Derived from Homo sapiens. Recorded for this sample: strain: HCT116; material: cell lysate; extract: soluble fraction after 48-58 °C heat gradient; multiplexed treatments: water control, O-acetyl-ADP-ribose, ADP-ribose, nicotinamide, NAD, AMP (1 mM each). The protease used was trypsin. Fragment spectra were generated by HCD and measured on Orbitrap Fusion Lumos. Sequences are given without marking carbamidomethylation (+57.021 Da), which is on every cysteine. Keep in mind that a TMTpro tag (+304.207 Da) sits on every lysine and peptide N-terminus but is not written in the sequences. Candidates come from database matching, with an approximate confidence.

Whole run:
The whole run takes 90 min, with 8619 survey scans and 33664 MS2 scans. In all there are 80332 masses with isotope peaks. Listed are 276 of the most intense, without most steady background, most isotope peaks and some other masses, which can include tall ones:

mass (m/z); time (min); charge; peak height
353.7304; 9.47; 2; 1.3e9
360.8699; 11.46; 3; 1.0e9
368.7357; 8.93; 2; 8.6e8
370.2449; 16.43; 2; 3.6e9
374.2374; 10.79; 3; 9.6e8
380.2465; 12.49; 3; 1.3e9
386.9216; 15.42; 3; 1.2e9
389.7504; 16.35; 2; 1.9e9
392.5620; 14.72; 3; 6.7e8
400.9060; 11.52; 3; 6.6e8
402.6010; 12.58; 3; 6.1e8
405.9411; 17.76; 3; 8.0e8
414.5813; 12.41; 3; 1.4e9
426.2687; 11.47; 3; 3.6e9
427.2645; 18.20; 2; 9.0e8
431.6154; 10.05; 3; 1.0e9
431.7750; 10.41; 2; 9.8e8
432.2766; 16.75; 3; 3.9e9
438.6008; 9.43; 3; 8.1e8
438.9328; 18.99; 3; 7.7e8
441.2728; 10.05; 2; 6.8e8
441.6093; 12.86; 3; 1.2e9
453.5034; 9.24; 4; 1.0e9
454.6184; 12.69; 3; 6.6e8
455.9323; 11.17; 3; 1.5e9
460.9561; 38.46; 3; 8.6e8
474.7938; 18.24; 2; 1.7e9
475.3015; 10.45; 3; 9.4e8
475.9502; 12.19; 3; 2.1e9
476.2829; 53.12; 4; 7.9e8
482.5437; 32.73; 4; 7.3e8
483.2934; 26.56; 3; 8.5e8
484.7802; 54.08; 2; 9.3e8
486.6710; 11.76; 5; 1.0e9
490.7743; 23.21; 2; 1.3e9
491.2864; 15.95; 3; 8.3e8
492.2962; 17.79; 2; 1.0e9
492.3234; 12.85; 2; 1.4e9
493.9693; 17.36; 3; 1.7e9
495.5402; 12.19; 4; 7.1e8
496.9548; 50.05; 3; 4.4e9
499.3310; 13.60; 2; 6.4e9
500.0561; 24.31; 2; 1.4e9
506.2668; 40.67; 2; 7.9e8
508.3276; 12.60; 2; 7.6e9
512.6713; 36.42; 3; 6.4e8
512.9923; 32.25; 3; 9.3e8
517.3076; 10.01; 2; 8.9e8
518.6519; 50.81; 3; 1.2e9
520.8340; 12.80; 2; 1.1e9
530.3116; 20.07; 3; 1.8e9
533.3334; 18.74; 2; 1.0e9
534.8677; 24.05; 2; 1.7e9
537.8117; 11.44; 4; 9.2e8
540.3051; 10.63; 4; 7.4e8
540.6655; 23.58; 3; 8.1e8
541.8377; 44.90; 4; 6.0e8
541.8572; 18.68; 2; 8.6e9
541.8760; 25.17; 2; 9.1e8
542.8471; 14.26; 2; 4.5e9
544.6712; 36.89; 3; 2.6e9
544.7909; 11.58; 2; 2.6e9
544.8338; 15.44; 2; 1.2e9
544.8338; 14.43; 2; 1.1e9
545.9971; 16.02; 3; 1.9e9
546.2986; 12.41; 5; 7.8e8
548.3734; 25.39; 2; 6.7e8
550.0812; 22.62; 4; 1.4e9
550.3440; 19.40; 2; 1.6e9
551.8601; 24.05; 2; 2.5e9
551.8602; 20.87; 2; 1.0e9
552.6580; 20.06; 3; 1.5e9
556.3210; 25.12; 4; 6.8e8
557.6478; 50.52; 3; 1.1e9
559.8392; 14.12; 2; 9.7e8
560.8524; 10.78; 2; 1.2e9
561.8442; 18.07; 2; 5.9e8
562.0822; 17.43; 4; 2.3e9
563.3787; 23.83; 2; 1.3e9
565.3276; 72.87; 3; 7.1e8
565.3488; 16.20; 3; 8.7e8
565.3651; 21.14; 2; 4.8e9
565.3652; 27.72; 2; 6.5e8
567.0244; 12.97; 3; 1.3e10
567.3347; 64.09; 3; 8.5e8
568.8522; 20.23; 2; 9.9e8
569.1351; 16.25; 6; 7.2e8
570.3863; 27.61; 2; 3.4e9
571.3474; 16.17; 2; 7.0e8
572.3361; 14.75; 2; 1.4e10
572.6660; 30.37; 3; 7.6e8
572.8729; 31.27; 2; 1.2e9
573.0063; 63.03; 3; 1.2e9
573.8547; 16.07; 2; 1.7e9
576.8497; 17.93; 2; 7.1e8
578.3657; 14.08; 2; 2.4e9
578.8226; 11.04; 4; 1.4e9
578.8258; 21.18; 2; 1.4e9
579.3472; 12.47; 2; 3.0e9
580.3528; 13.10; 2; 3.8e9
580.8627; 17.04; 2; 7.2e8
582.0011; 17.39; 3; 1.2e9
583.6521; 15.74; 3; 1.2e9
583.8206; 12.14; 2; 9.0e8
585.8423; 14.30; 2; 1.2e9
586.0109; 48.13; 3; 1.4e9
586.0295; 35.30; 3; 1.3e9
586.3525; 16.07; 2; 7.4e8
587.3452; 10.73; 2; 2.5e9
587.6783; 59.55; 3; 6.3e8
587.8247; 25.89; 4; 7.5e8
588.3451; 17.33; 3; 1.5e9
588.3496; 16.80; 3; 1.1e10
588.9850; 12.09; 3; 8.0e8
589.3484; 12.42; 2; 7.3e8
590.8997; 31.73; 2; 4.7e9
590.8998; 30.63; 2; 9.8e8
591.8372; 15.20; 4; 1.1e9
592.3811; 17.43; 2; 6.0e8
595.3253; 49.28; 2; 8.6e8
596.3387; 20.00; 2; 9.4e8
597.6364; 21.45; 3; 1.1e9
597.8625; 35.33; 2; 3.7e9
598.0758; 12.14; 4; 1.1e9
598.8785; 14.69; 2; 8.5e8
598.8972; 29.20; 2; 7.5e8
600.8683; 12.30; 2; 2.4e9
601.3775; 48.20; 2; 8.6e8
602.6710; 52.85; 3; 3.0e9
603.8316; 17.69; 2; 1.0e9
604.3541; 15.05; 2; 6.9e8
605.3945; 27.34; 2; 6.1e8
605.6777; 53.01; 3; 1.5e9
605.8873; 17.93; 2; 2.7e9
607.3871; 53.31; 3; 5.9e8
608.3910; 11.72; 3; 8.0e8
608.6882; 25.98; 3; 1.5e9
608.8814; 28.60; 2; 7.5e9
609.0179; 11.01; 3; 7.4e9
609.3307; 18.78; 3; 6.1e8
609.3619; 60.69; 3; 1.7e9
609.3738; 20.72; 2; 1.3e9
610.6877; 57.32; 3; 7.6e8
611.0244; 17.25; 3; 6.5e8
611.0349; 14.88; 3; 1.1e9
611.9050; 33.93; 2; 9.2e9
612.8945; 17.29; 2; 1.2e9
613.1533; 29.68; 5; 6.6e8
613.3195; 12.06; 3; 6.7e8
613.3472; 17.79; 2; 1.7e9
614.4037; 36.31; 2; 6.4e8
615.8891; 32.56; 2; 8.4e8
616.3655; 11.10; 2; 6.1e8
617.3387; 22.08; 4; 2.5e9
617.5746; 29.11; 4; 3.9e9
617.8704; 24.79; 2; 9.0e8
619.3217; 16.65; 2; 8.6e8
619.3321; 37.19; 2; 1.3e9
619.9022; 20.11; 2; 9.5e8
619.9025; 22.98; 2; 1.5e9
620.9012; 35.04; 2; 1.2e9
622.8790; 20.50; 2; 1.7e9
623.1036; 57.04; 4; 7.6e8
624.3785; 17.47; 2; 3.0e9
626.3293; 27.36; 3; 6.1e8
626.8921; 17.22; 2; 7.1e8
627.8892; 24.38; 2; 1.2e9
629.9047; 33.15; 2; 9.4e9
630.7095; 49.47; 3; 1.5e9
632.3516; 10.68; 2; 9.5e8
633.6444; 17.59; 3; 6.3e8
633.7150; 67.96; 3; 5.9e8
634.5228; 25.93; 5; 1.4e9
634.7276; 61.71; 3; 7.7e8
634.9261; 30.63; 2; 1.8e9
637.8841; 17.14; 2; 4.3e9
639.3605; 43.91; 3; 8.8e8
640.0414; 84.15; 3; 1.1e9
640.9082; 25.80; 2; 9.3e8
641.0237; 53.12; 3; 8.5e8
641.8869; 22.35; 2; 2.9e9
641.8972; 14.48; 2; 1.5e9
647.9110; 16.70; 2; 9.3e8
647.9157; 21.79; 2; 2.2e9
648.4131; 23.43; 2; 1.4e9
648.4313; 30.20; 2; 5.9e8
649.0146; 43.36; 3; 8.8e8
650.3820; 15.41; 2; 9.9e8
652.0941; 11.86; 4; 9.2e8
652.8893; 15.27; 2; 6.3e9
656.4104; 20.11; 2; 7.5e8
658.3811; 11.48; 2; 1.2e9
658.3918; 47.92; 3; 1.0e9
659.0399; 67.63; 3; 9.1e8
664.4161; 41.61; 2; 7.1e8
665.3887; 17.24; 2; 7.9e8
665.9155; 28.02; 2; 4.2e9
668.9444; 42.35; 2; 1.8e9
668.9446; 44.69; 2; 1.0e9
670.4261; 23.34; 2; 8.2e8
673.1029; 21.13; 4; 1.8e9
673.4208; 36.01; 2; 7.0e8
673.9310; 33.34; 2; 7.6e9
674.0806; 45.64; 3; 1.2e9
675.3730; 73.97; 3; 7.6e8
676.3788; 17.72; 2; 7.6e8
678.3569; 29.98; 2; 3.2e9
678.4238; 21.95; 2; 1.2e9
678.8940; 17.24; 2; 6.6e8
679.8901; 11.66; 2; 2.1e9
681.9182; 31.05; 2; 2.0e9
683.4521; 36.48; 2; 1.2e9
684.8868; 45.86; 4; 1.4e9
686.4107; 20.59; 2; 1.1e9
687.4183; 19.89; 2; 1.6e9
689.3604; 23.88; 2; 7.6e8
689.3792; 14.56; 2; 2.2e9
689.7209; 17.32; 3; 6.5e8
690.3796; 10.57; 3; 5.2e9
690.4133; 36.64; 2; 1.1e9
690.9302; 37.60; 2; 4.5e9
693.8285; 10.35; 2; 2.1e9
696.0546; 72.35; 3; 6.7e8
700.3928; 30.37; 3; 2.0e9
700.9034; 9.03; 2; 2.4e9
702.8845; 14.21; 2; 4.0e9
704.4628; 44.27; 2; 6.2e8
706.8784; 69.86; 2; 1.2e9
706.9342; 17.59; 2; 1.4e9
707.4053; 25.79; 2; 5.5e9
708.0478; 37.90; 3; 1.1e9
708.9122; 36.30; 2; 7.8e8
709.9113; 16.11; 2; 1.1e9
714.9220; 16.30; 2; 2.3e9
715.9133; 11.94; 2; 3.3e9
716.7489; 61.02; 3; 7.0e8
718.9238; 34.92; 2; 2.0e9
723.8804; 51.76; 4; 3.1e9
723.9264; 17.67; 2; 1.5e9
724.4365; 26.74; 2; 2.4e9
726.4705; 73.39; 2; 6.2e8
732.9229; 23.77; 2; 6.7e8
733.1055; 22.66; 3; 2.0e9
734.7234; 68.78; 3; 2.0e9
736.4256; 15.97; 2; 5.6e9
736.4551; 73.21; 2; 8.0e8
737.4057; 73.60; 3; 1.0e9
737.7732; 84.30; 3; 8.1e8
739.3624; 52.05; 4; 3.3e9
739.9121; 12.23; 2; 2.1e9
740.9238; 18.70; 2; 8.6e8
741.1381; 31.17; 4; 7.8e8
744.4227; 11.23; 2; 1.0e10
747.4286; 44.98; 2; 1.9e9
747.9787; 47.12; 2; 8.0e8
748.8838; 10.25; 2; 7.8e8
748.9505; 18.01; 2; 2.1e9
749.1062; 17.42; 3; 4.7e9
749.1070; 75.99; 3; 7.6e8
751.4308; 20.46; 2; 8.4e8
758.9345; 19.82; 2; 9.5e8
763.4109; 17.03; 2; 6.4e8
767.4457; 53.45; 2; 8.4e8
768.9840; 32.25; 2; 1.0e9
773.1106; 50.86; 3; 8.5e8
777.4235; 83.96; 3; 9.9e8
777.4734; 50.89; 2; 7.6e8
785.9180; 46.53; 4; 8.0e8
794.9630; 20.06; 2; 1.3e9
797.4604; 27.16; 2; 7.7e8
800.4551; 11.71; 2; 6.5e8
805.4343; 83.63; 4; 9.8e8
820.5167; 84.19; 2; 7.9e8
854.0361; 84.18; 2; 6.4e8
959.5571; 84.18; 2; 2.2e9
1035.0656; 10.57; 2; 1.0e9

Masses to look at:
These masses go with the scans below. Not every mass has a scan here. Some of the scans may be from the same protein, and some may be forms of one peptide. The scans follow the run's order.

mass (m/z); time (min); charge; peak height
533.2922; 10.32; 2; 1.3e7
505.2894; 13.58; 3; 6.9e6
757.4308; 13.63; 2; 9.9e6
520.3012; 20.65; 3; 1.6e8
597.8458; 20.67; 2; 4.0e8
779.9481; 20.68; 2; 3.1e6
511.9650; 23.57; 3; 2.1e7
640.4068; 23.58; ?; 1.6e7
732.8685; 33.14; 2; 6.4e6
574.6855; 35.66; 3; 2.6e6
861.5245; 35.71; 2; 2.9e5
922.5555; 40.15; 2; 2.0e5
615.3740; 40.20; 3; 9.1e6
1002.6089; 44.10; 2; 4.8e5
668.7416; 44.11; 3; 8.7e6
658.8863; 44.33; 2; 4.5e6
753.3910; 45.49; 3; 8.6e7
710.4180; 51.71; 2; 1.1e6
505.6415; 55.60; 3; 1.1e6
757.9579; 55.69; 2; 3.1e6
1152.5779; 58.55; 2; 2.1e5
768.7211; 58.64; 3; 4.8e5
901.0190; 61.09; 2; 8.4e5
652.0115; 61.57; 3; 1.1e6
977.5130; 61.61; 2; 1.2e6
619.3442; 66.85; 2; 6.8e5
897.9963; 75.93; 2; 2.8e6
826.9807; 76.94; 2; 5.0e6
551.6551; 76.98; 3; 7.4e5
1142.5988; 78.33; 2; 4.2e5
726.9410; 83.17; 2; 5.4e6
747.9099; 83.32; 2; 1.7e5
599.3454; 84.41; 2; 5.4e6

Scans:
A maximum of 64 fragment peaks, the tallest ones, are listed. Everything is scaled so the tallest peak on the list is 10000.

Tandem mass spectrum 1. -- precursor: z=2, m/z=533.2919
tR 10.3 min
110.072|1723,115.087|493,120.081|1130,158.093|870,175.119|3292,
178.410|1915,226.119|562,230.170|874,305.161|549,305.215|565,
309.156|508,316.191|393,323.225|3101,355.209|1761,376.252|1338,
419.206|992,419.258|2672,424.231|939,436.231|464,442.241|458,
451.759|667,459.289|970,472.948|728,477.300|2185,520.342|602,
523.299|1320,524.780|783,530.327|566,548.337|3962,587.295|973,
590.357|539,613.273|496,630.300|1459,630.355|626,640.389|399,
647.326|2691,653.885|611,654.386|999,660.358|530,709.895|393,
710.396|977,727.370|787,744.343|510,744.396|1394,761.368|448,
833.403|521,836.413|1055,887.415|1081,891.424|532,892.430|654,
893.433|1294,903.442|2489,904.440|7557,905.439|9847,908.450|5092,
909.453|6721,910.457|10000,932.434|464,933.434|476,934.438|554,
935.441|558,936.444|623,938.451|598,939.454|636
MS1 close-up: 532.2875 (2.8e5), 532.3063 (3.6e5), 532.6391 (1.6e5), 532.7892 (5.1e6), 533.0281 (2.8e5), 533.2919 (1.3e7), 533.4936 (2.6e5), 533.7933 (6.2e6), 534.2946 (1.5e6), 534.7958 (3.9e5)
Peak assignments:
ion	m/z
y1	175.12
y4	436.23
y6	647.33
b1	419.26
b3	630.36
b5	744.40
y1-NH3	158.09
y2-NH3	305.16
y4-NH3	419.21
y6-NH3	630.30
b5-NH3	727.37
prec-NH3^2	524.78
F immonium	120.08
cleaved tag	305.22
Peptide: NPNGGFR
How sure: fair

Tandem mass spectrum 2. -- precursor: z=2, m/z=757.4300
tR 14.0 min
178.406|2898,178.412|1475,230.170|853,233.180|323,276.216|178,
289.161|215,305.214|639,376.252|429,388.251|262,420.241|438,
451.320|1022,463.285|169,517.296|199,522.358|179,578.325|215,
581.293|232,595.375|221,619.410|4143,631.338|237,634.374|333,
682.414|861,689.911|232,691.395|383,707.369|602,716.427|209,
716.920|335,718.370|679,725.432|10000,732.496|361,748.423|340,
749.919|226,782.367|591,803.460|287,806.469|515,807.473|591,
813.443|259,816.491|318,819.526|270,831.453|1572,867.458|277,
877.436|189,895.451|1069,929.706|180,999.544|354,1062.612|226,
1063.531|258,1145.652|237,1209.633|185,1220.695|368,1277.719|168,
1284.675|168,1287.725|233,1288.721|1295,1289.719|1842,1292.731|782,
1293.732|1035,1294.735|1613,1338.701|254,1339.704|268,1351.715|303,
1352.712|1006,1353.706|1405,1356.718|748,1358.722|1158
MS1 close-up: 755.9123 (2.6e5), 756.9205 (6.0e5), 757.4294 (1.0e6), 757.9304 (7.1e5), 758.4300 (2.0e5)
Peak assignments:
ion	m/z
y1	451.32
y2	522.36
y3	619.41
y4	732.50
y5	819.53
y7	1062.61
b2	581.29
b4	782.37
b5	895.45
b2-CH4SO	517.30
b3-CH4SO	631.34
b4-CH4SO	718.37
b5-CH4SO	831.45
b5-H2O	877.44
b7-CH4SO	999.54
a5	867.46
prec-CH4SO^2	725.43
prec-H2O^2	748.42
cleaved tag	305.21
Peptide: M(+15.99)ENSLPAK
How sure: firm

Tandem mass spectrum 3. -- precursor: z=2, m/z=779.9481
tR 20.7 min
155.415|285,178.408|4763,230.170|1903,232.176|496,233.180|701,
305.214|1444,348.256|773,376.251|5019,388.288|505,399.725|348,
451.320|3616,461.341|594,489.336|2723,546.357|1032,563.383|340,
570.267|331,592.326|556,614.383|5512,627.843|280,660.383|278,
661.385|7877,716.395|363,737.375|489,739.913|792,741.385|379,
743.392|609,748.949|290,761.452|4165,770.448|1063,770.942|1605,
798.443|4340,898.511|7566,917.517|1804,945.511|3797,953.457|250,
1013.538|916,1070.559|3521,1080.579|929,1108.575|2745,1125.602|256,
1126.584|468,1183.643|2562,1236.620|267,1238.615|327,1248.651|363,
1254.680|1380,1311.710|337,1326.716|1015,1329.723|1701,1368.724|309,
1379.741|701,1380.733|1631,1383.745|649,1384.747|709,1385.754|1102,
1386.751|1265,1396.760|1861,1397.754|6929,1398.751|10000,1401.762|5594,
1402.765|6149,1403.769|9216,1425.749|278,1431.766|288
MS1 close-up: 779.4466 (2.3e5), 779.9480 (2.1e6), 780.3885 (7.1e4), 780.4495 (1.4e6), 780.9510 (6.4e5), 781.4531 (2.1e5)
Peak assignments:
ion	m/z
y1	451.32
y2	614.38
y3	761.45
y4	898.51
y5	1013.54
y6	1070.56
y7	1183.64
y7^2	592.33
b1	376.25
b2	489.34
b3	546.36
b4	661.39
b5	798.44
b5^2	399.73
b6	945.51
b7	1108.58
a1	348.26
a2	461.34
a5	770.45
a6	917.52
a7	1080.58
prec-H2O^2	770.94
cleaved tag	305.21
Peptide: AIGDHFYK
How sure: firm

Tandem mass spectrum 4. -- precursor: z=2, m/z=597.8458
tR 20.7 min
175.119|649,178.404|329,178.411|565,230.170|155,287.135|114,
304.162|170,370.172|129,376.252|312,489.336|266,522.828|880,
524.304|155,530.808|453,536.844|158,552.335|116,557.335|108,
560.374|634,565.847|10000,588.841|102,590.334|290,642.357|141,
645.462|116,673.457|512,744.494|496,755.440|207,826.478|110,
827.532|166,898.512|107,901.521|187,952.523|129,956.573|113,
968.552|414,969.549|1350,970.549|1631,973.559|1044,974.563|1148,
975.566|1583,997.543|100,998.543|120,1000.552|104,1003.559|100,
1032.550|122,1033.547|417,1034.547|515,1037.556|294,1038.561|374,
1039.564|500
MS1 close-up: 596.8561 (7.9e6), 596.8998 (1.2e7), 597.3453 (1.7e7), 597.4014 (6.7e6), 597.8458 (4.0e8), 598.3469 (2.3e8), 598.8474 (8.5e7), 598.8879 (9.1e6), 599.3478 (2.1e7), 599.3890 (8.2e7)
Peak assignments:
ion	m/z
y1	175.12
y2	304.16
b1	376.25
b2	489.34
b3	560.37
b4	673.46
b5	744.49
y2-NH3	287.14
y6-CH4SO	642.36
y7-CH4SO	755.44
b6-CH4SO	827.53
b7-CH4SO	956.57
a4	645.46
prec-CH4SO^2	565.85
prec-H2O^2	588.84
Peptide: ALALAM(+15.99)ER
How sure: good

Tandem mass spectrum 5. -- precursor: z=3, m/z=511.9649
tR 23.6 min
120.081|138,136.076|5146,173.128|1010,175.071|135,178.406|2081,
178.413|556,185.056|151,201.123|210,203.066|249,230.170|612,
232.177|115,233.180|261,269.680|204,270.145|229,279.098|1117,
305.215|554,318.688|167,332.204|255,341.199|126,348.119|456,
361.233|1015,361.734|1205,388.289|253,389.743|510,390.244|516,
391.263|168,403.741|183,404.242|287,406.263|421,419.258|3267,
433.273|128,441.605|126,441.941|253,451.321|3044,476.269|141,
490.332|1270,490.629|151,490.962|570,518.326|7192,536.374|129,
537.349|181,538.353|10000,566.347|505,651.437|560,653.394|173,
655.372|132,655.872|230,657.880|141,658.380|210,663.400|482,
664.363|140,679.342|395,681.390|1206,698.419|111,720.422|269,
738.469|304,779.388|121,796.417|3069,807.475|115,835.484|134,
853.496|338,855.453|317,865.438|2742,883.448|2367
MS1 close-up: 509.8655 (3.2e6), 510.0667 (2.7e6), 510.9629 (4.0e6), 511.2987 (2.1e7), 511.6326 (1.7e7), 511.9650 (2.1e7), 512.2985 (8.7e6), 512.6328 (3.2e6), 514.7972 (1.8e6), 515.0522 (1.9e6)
Peak assignments:
ion	m/z
y1	451.32
y2	538.35
y2^2	269.68
y3	651.44
y4	738.47
y5	853.50
b1	419.26
b2	518.33
b3	681.39
b4	796.42
b5	883.45
y5-H2O	835.48
b3-NH3	664.36
b4-NH3	779.39
b5-H2O	865.44
a1	391.26
a2	490.33
a3	653.39
a5	855.45
int(SI-CO)	173.13
int(DS-CO)	175.07
int(DS-H2O)	185.06
int(SI)	201.12
int(DS)	203.07
int(YD)	279.10
Y immonium	136.08
cleaved tag	305.22
Peptide: NVYDSISK
How sure: firm

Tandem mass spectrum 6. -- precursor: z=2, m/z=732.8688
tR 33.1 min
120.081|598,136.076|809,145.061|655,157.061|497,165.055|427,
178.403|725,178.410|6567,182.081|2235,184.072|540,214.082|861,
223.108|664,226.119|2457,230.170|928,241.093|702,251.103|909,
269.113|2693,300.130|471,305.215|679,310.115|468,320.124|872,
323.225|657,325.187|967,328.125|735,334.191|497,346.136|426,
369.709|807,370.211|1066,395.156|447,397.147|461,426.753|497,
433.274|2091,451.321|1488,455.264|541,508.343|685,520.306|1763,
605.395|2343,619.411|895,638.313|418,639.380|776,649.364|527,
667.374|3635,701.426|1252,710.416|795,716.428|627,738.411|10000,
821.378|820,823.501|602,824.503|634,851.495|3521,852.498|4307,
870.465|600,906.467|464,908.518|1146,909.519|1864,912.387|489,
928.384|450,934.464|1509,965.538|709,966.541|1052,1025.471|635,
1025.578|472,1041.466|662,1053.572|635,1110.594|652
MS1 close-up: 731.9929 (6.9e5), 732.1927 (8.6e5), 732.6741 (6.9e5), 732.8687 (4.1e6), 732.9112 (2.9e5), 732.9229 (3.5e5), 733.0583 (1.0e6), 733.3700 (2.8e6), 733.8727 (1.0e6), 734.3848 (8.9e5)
Peak assignments:
ion	m/z
y1	182.08
y2	269.11
b1	433.27
b2	520.31
b3	667.37
b4	738.41
b5	851.50
b6	908.52
b7	965.54
y2-H2O	251.10
y4-H2O	395.16
b3-H2O	649.36
a3	639.38
a4	710.42
a5	823.50
F immonium	120.08
Y immonium	136.08
cleaved tag	305.22
a5 M+1	824.50
Peptide: QSFAIGGSGSSY
How sure: firm

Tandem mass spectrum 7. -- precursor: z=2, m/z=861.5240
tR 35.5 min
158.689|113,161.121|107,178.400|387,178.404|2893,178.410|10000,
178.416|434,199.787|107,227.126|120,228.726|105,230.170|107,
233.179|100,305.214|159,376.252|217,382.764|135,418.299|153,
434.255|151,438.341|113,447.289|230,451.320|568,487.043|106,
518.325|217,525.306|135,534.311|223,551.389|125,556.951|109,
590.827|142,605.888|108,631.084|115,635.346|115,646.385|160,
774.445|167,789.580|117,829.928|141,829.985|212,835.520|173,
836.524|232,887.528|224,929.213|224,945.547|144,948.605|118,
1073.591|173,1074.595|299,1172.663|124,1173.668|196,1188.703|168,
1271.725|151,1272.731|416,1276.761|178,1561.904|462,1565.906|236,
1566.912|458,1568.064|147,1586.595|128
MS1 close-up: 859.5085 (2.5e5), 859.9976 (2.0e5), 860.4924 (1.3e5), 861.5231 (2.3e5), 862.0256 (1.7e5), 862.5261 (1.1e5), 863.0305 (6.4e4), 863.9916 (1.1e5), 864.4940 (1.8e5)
Peak assignments:
ion	m/z
y1	451.32
y5	835.52
y6	948.61
b1	376.25
b2	447.29
b3	518.33
b4	646.39
b5	774.45
b6	887.53
b8	1073.59
b9	1172.66
b10	1271.73
cleaved tag	305.21
Peptide: AAAQQLGEVVK
How sure: good

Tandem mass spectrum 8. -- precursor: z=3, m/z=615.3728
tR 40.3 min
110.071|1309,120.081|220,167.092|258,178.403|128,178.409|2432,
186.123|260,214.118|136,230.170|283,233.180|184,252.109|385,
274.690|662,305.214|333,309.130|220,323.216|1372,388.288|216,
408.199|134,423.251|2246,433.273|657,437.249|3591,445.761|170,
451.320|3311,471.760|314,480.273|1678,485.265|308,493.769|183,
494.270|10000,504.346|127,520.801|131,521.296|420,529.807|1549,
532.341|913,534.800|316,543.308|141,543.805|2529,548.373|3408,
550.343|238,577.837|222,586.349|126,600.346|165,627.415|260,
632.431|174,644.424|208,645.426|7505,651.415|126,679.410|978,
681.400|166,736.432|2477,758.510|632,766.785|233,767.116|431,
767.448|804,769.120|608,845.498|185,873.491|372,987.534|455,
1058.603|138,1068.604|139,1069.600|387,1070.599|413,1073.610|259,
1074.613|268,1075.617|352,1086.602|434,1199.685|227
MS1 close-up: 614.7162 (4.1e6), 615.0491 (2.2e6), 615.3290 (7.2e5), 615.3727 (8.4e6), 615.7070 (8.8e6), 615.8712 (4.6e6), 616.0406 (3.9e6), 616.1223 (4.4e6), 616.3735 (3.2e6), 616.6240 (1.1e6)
Peak assignments:
ion	m/z
y1	451.32
y2	548.37
y2^2	274.69
y3	645.43
y3^2	323.22
y4	758.51
b1	433.27
b2	532.34
b3	679.41
b4	736.43
b5	873.49
b5^2	437.25
b6	987.53
b6^2	494.27
b7	1086.60
b7^2	543.81
b8	1199.69
b8^2	600.35
y3-H2O	627.42
b6-H2O^2	485.27
b7-H2O^2	534.80
a2	504.35
a3	651.42
a5	845.50
a7	1058.60
int(NV-CO)	186.12
int(NV)	214.12
int(HN)	252.11
int(GHN)	309.13
int(GHNV)	408.20
H immonium	110.07
F immonium	120.08
cleaved tag	305.21
Peptide: QVFGHNVIPPK
How sure: firm

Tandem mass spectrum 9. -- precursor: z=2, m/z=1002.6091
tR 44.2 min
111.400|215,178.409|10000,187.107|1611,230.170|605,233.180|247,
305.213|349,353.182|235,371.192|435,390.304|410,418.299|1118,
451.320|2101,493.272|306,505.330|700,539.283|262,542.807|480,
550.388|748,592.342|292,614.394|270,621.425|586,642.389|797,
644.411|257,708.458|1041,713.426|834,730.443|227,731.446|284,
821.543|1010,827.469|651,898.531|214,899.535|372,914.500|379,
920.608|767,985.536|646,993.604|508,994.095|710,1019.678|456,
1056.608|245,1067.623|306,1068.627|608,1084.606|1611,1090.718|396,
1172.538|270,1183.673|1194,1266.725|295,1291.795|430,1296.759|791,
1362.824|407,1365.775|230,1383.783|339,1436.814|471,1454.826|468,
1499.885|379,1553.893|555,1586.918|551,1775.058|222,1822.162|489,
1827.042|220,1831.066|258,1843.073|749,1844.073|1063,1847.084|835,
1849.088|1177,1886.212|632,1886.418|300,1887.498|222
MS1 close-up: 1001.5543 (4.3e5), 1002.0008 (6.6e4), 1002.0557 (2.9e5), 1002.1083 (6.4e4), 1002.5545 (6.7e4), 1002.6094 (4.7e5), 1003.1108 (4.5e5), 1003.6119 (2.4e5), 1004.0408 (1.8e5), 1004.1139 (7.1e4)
Peak assignments:
ion	m/z
y1	451.32
y2	550.39
y3	621.43
y4	708.46
y5	821.54
y6	920.61
y7	1019.68
y8	1090.72
y10	1291.80
y11	1362.82
y12	1499.89
y13	1586.92
b1	418.30
b2	505.33
b3	642.39
b4	713.43
b5	827.47
b6	914.50
b7	985.54
b7^2	493.27
b8	1084.61
b8^2	542.81
b9	1183.67
b9^2	592.34
b10	1296.76
b11	1383.78
b12	1454.83
b13	1553.89
b11-H2O	1365.78
b12-H2O	1436.81
a1	390.30
a3	614.39
a8	1056.61
prec-H2O^2	993.60
prec-NH3^2	994.10
cleaved tag	305.21
Peptide: LSHANSAVVLSAVK
How sure: firm

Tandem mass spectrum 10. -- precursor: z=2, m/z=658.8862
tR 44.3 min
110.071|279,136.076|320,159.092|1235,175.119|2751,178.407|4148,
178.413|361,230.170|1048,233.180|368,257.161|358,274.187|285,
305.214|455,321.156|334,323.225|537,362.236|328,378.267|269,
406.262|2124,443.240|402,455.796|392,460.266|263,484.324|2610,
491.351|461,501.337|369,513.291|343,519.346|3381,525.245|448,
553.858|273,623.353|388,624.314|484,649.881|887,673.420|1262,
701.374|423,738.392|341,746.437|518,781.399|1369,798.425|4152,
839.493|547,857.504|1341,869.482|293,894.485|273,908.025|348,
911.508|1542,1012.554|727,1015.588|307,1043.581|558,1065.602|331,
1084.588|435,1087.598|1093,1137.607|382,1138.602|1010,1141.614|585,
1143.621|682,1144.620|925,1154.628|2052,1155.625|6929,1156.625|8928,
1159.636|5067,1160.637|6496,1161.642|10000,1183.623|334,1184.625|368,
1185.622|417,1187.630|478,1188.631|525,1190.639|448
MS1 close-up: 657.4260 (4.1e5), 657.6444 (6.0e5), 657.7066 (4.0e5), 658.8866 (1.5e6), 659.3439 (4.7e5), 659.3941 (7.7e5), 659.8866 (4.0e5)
Peak assignments:
ion	m/z
y1	175.12
y2	274.19
y3	460.27
y6	701.37
y7	798.43
y8	911.51
b1	406.26
b2	519.35
b4	673.42
b6	857.50
b7	1043.58
y2-NH3	257.16
y3-NH3	443.24
y7-NH3	781.40
y8-NH3	894.49
b2-H2O	501.34
b6-H2O	839.49
a1	378.27
a2	491.35
a7	1015.59
prec-H2O^2	649.88
int(PGPSW)	525.25
int(PGPSWV)	624.31
W immonium	159.09
cleaved tag	305.21
Peptide: TLPGPSWVR
How sure: firm

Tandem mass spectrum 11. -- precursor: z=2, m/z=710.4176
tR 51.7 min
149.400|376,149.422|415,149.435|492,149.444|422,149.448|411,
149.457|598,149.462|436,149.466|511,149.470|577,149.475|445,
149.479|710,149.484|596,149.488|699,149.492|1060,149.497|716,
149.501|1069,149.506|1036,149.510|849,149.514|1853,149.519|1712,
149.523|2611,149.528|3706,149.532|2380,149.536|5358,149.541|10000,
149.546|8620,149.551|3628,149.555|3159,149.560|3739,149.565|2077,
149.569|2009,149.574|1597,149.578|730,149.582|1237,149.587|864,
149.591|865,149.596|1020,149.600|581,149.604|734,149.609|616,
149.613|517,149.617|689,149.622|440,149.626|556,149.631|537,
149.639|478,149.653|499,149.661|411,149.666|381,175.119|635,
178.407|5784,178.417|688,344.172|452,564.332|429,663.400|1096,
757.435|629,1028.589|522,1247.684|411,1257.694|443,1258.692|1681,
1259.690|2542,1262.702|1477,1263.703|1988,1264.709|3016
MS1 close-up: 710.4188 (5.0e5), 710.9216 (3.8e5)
Peak assignments:
ion	m/z
y1	175.12
y6	757.44
y9	1028.59
b3	564.33
b4	663.40
y2-NH3	344.17
Peptide: SATVPVSIWR
How sure: good

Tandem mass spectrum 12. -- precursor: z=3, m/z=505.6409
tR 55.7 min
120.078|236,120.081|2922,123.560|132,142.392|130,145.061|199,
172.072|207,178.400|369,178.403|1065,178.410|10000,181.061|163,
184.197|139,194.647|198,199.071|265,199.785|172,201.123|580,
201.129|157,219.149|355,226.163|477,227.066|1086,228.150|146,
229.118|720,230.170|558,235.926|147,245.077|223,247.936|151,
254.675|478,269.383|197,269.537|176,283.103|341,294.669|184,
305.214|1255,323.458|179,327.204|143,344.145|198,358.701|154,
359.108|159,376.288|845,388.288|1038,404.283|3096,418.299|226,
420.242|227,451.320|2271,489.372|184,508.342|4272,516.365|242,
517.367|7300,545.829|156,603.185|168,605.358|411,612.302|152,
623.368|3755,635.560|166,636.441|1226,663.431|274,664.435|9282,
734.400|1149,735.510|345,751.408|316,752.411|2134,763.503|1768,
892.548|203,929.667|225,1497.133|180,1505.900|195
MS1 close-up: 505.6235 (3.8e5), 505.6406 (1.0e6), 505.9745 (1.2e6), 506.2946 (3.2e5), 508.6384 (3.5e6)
Peak assignments:
ion	m/z
y1	451.32
y1^2	226.16
y2	508.34
y2^2	254.68
y3	623.37
y4	752.41
b1	404.28
b2	517.37
b3	664.44
b4	763.50
b5	892.55
y3-H2O	605.36
y4-H2O	734.40
a1	376.29
a2	489.37
a3	636.44
a4	735.51
int(VE-CO)	201.12
int(ED-H2O)	227.07
int(VE)	229.12
int(ED)	245.08
int(VED)	344.15
F immonium	120.08
cleaved tag	305.21
Peptide: VLFVEDGK
How sure: firm

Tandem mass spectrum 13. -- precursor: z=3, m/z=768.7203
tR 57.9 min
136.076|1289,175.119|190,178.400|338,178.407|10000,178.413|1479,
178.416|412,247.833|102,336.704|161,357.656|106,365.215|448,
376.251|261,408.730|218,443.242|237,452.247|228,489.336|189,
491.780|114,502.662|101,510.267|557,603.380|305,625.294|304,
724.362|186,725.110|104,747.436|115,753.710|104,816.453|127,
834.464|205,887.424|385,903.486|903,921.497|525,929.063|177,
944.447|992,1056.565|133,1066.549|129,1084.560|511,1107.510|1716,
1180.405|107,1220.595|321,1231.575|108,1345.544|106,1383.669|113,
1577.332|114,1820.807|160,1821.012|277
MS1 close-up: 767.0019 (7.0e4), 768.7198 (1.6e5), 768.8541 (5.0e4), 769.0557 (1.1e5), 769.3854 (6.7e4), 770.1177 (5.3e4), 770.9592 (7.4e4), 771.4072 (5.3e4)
Peak assignments:
ion	m/z
y1	175.12
y4	510.27
y5	625.29
y6	724.36
y7	887.42
y8	944.45
y9	1107.51
y10	1220.60
y11	1383.67
b1	376.25
b2	489.34
b4	603.38
b6	747.44
b7	834.46
b8	921.50
b9	1084.56
b7-H2O	816.45
b8-H2O	903.49
b9-H2O	1066.55
a9	1056.57
Y immonium	136.08
Peptide: AIGGSGSSYIYGYVDATYR
How sure: firm

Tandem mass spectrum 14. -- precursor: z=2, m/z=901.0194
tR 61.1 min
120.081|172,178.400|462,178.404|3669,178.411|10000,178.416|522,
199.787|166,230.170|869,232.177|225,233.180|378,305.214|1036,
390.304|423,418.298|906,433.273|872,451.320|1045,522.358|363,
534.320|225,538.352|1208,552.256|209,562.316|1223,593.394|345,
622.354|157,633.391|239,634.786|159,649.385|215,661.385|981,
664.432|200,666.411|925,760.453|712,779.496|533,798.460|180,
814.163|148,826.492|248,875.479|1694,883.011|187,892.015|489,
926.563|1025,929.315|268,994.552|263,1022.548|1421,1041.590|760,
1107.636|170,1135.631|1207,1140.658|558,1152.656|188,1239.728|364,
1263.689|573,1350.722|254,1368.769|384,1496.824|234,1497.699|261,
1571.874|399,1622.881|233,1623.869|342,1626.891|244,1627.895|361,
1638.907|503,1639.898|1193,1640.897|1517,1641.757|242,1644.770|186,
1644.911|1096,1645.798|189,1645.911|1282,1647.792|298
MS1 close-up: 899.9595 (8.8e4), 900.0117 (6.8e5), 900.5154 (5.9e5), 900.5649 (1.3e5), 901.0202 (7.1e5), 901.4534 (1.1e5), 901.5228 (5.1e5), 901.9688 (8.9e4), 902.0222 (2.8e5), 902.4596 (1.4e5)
Peak assignments:
ion	m/z
y1	451.32
y2	538.35
y3	666.41
y4	779.50
y5	926.56
y6	1041.59
y7	1140.66
y8	1239.73
y9	1368.77
b1	433.27
b2	562.32
b3	661.39
b4	760.45
b5	875.48
b6	1022.55
b7	1135.63
b8	1263.69
b9	1350.72
y3-NH3	649.39
a2	534.32
a3	633.39
a6	994.55
a7	1107.64
prec-H2O^2	892.02
F immonium	120.08
cleaved tag	305.21
Peptide: QEVVDFIQSK
How sure: firm

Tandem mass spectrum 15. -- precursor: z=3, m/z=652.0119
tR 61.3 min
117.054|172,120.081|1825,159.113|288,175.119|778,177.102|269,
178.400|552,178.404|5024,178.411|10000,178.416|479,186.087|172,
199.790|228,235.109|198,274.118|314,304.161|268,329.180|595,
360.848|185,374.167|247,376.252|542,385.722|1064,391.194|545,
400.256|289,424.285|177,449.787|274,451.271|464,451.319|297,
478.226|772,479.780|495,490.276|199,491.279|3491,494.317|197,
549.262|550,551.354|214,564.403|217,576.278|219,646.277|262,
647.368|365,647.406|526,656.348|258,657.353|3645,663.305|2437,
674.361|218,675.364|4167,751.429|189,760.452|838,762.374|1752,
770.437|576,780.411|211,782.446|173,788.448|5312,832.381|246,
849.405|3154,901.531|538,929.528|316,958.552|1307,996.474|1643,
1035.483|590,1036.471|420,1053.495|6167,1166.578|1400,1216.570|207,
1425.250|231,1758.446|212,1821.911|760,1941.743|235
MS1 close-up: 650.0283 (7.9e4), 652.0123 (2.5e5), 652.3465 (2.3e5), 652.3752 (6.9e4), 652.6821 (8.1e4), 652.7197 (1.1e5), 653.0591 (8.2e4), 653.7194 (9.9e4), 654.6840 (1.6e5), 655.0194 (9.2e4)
Peak assignments:
ion	m/z
y1	175.12
y2	304.16
y3	391.19
y4	478.23
y5	549.26
y6	663.31
y7	762.37
y8	849.41
y9	996.47
y10	1053.50
y11	1166.58
b1	376.25
b2	491.28
b4	675.36
b5	788.45
b6	901.53
b7	958.55
y3-NH3	374.17
y6-NH3	646.28
y8-NH3	832.38
y10-H2O	1035.48
y10-NH3	1036.47
b4-H2O	657.35
b5-H2O	770.44
a4	647.37
a5	760.45
int(NA)	186.09
int(FS)	235.11
F immonium	120.08
Peptide: ADPSLLGFSVNASSER
How sure: firm

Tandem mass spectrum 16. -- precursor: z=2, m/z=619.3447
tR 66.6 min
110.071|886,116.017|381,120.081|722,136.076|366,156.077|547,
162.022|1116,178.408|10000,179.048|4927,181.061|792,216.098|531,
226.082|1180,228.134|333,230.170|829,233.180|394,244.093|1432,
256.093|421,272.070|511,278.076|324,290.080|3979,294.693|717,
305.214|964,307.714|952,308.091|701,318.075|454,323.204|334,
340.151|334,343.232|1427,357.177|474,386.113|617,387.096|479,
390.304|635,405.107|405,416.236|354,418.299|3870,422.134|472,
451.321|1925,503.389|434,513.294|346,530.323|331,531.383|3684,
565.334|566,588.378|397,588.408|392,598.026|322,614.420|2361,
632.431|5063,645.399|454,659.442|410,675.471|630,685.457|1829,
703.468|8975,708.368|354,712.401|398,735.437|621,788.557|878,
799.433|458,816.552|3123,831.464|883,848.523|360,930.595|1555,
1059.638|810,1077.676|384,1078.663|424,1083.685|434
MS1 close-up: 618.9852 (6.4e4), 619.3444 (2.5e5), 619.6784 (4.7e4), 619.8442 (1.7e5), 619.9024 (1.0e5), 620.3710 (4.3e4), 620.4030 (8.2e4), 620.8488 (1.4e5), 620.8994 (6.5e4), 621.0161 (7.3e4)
Peak assignments:
ion	m/z
y1	179.05
y2	308.09
y3	422.13
b1	418.30
b2	531.38
b3	632.43
b4	703.47
b5	816.55
b6	930.60
b7	1059.64
y2-H2O	290.08
y3-NH3	405.11
b3-H2O	614.42
b4-H2O	685.46
a1	390.30
a2	503.39
a4	675.47
a5	788.56
int(NE-CO)	216.10
int(NE-H2O)	226.08
int(LN)	228.13
int(NE)	244.09
int(LNE)	357.18
cleaved tag	305.21
Peptide: LLTALNEC
How sure: firm

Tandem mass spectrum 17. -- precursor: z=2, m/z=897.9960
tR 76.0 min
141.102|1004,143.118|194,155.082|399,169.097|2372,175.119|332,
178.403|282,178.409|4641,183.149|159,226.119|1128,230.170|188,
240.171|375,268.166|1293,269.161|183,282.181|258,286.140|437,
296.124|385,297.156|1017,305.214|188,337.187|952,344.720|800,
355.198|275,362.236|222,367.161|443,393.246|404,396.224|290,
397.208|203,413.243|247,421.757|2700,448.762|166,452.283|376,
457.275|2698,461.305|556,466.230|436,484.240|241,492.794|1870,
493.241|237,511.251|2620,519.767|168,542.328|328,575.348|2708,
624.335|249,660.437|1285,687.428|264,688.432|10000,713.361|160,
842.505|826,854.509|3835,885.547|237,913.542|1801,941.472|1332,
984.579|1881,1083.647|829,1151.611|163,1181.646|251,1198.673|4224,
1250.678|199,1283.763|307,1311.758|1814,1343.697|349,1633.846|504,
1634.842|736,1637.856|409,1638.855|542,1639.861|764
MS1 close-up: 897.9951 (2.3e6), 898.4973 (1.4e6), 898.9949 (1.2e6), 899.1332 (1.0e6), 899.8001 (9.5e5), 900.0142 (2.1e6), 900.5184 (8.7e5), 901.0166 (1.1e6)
Peak assignments:
ion	m/z
y1	175.12
y7	854.51
y11	1343.70
b1	452.28
b3	713.36
b5	941.47
b7	1151.61
b8	1250.68
cleaved tag	305.21
Peptide: FTCIDPIVLQER
How sure: tentative

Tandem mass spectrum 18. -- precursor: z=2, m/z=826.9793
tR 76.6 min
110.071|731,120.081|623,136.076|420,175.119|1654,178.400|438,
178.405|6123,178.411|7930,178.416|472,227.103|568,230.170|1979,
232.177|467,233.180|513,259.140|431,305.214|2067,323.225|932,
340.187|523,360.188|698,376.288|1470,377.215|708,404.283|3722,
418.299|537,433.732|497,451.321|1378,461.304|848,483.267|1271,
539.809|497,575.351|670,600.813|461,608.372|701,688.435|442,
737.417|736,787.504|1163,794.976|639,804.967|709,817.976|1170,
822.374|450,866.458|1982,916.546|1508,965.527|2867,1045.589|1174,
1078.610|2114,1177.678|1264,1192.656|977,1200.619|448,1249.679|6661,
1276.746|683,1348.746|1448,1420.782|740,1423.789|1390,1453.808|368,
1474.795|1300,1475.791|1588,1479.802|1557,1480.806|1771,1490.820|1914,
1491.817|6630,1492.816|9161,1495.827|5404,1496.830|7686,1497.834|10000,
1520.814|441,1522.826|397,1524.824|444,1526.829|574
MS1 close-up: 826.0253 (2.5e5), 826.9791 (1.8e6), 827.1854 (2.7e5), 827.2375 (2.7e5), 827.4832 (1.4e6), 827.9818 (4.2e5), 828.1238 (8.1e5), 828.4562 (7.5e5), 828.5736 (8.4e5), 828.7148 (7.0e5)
Peak assignments:
ion	m/z
y1	175.12
y3	377.22
y5	575.35
y6	688.44
y7	787.50
y8	916.55
y9	1045.59
y10	1192.66
y11	1249.68
b1	404.28
b2	461.30
b3	608.37
b4	737.42
b5	866.46
b6	965.53
b7	1078.61
b8	1177.68
b9	1276.75
y2-NH3	259.14
y3-NH3	360.19
a1	376.29
prec-H2O^2	817.98
F immonium	120.08
cleaved tag	305.21
Peptide: VGFEEVIVVTTR
How sure: firm

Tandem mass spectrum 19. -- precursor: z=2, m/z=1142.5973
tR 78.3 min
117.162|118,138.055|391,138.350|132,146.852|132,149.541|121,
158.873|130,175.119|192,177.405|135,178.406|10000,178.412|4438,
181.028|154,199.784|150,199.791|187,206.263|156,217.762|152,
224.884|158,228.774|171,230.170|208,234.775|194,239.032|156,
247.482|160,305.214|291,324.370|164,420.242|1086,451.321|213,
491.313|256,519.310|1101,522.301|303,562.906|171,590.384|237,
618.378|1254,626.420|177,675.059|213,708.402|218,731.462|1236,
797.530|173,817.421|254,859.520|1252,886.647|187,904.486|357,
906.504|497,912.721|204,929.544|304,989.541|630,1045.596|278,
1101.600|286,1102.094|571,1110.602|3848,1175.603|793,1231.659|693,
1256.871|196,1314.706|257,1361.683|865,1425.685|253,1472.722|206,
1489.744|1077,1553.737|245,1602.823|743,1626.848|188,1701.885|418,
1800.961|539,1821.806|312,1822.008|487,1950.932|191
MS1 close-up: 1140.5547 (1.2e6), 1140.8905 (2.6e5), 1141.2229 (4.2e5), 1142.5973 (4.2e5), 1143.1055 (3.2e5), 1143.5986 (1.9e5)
Peak assignments:
ion	m/z
y1	175.12
y4	522.30
y6	708.40
y8	906.50
y12	1425.69
y13	1553.74
b1	420.24
b2	519.31
b3	618.38
b4	731.46
b5	859.52
b6	1045.60
b8	1231.66
y9-CH4SO	989.54
y11-CH4SO	1175.60
y13-CH4SO	1489.74
y14-CH4SO	1602.82
y15-CH4SO	1701.89
y16-CH4SO	1800.96
b9-CH4SO	1314.71
b9-NH3	1361.68
a2	491.31
a3	590.38
prec-CH4SO^2	1110.60
cleaved tag	305.21
Peptide: DVVLQWGEM(+15.99)PTSVAYIR
How sure: firm

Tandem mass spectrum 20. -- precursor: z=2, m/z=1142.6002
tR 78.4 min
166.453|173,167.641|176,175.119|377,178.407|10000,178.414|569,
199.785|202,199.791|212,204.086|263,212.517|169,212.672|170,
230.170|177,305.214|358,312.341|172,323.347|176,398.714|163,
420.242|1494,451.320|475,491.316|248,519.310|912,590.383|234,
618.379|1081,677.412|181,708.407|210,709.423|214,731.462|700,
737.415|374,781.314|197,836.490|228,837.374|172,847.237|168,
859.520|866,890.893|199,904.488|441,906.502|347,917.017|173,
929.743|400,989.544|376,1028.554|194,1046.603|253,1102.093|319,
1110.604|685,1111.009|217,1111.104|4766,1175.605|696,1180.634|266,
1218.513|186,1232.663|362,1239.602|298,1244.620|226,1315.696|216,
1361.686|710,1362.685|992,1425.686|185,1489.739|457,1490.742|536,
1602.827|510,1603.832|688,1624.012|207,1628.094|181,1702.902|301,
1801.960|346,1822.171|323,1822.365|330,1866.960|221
The same precursor as scan 19 and at about the same time. Recurring here: scan 19's b2, b3, b4, b5, y1, y6, y8 and y12.
Peak assignments:
ion	m/z
y1	175.12
y6	708.41
y8	906.50
y11	1239.60
y12	1425.69
b1	420.24
b2	519.31
b3	618.38
b4	731.46
b5	859.52
y9-CH4SO	989.54
y11-CH4SO	1175.61
y12-CH4SO	1361.69
y13-CH4SO	1489.74
y14-CH4SO	1602.83
a2	491.32
a3	590.38
prec-CH4SO^2	1110.60
cleaved tag	305.21
y12-CH4SO M+1	1362.69
y13-CH4SO M+1	1490.74
y14-CH4SO M+1	1603.83
Peptide: DVVLQWGEM(+15.99)PTSVAYIR
How sure: firm

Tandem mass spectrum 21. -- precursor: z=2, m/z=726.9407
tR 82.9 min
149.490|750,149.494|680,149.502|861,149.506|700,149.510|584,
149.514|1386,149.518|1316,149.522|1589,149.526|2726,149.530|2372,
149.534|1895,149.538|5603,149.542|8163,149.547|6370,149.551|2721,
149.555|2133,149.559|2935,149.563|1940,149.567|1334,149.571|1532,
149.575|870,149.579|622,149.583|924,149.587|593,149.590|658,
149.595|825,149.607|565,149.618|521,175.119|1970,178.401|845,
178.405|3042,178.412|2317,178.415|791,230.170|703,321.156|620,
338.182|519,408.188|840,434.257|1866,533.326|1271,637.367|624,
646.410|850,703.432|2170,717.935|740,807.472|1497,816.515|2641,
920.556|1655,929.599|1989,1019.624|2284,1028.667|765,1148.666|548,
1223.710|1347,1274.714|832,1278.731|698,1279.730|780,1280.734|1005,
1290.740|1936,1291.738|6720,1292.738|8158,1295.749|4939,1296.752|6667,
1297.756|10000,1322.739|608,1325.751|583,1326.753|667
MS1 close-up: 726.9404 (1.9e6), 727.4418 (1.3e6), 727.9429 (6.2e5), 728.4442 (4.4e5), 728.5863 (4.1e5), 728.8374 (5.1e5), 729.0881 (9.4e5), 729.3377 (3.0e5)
Peak assignments:
ion	m/z
y1	175.12
y2	338.18
y5	637.37
y7	807.47
y8	920.56
y9	1019.62
b1	434.26
b2	533.33
b3	646.41
b4	703.43
b5	816.52
b6	929.60
b7	1028.67
y2-NH3	321.16
y3-NH3	408.19
prec-H2O^2	717.94
Peptide: EVLGILVSYR
How sure: firm

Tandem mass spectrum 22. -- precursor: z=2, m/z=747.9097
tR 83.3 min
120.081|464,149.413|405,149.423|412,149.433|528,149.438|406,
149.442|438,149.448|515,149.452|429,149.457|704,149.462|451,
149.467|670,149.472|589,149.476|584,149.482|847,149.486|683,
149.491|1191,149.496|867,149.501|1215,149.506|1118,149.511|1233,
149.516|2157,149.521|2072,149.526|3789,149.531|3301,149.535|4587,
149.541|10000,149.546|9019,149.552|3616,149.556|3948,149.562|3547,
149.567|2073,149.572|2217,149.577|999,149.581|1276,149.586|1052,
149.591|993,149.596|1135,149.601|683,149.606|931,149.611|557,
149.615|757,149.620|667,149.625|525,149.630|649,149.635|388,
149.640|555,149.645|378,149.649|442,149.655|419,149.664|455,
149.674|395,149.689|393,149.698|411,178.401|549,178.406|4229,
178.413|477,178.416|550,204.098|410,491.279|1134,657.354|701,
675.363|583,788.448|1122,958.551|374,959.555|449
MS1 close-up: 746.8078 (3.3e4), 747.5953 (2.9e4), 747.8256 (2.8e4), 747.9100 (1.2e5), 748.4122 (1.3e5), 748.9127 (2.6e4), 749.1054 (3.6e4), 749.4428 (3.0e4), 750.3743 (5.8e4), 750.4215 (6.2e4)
Peak assignments:
ion	m/z
y2	204.10
b2	491.28
b4	675.36
b5	788.45
b7	958.55
b4-H2O	657.35
F immonium	120.08
b7 M+1	959.56
Peptide: ADPSLLGFSVNA
How sure: tentative

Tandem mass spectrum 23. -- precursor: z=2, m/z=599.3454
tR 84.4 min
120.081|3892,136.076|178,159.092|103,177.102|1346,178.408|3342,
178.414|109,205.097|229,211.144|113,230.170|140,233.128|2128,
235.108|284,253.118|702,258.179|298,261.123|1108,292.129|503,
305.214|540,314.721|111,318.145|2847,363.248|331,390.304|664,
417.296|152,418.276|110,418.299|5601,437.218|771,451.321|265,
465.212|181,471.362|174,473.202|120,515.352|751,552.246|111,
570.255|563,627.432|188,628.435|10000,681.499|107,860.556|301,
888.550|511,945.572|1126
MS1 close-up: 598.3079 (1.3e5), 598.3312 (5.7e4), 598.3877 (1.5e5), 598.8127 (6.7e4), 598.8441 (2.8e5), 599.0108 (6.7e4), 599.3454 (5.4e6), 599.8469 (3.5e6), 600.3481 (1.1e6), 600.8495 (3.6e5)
Peak assignments:
ion	m/z
y2	253.12
y4	473.20
y5	570.26
b1	418.30
b2	515.35
b3	628.44
b5	888.55
b6	945.57
y2-H2O	235.11
y3-H2O	292.13
y5-H2O	552.25
a1	390.30
a5	860.56
int(GF-CO)	177.10
int(GF)	205.10
int(PL)	211.14
int(PY-CO)	233.13
int(PY)	261.12
int(PYG)	318.15
int(PYGF)	465.21
F immonium	120.08
Y immonium	136.08
cleaved tag	305.21
Peptide: LPLPYGFS
How sure: firm

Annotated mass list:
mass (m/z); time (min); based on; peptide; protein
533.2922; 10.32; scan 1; NPNGGFR (uncertain); ATP2B4, if the peptide is right
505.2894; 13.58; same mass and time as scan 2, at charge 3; M(+15.99)ENSLPAK; GIGYF2
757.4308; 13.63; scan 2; M(+15.99)ENSLPAK; GIGYF2
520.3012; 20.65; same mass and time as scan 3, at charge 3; AIGDHFYK; PPM1G
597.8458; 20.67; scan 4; ALALAM(+15.99)ER; PSMB6
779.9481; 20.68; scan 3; AIGDHFYK; PPM1G
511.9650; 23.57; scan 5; NVYDSISK; ATP2B4 (or a close relative)
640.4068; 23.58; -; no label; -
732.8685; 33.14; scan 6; QSFAIGGSGSSY; PSMB6
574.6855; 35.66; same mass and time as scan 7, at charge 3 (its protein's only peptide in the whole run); AAAQQLGEVVK; BTAF1 (rests on one peptide)
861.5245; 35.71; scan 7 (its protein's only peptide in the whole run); AAAQQLGEVVK; BTAF1 (rests on one peptide)
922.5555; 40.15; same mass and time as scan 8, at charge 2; QVFGHNVIPPK; ATP2B4
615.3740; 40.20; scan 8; QVFGHNVIPPK; ATP2B4
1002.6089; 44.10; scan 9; LSHANSAVVLSAVK; AP2B1 (or a close relative)
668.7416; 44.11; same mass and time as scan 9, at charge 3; LSHANSAVVLSAVK; AP2B1 (or a close relative)
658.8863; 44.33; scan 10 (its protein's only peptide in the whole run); TLPGPSWVR; ALKBH7 (rests on one peptide)
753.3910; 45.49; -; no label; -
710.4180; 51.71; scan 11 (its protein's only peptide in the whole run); SATVPVSIWR; TMEM67 (rests on one peptide)
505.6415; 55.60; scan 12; VLFVEDGK; AP2B1
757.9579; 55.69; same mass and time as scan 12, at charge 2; VLFVEDGK; AP2B1
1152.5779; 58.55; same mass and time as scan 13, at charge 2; AIGGSGSSYIYGYVDATYR; PSMB6
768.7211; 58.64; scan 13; AIGGSGSSYIYGYVDATYR; PSMB6
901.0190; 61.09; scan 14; QEVVDFIQSK; PPM1G
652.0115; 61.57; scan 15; ADPSLLGFSVNASSER; GIGYF2
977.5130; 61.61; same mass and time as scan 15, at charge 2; ADPSLLGFSVNASSER; GIGYF2
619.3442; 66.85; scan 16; LLTALNEC; AP2B1 (or a close relative)
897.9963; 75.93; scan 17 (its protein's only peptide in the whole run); FTCIDPIVLQER (only a guess); PIKFYVE, if the peptide is right (rests on one peptide)
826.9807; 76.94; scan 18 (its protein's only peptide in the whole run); VGFEEVIVVTTR; EIF2B3 (rests on one peptide)
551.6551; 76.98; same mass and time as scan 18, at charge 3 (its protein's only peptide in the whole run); VGFEEVIVVTTR; EIF2B3 (rests on one peptide)
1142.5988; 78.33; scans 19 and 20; DVVLQWGEM(+15.99)PTSVAYIR; MAP4K4 (or a close relative)
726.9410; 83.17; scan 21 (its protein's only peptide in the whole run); EVLGILVSYR; ARRB2 (rests on one peptide)
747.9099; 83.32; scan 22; ADPSLLGFSVNA (only a guess); GIGYF2, if the peptide is right
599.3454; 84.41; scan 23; LPLPYGFS; PPM1G

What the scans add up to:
- Scans 2 and 15: 2 peptides of GRB10-interacting GYF protein 2 (GIGYF2, Q6Y7W6). These scans cover residues 414-421 and 1272-1287 of its 1299 residues. Scan 22 may belong here too.
- Scans 3, 14 and 23: 3 peptides of Protein phosphatase 1G (PPM1G, O15355). These scans cover residues 23-30, 399-406 and 450-459 of its 546 residues.
- Scans 4, 6 and 13: 3 peptides of Proteasome subunit beta type-6 (PSMB6, P28072). These scans cover residues 157-178 and 193-200 of its 239 residues.
- Scans 5 and 8: 2 peptides of Plasma membrane calcium-transporting ATPase 4 (ATP2B4, P23634). These scans cover residues 78-88 and 835-842 of its 1241 residues. 1 of the peptides could also come from a close relative. Scan 1 may belong here too.
- Scans 9, 12 and 16: 3 peptides of AP-2 complex subunit beta (AP2B1, P63010). These scans cover residues 207-214, 248-261 and 824-831 of its 937 residues. 2 of the peptides could also come from a close relative.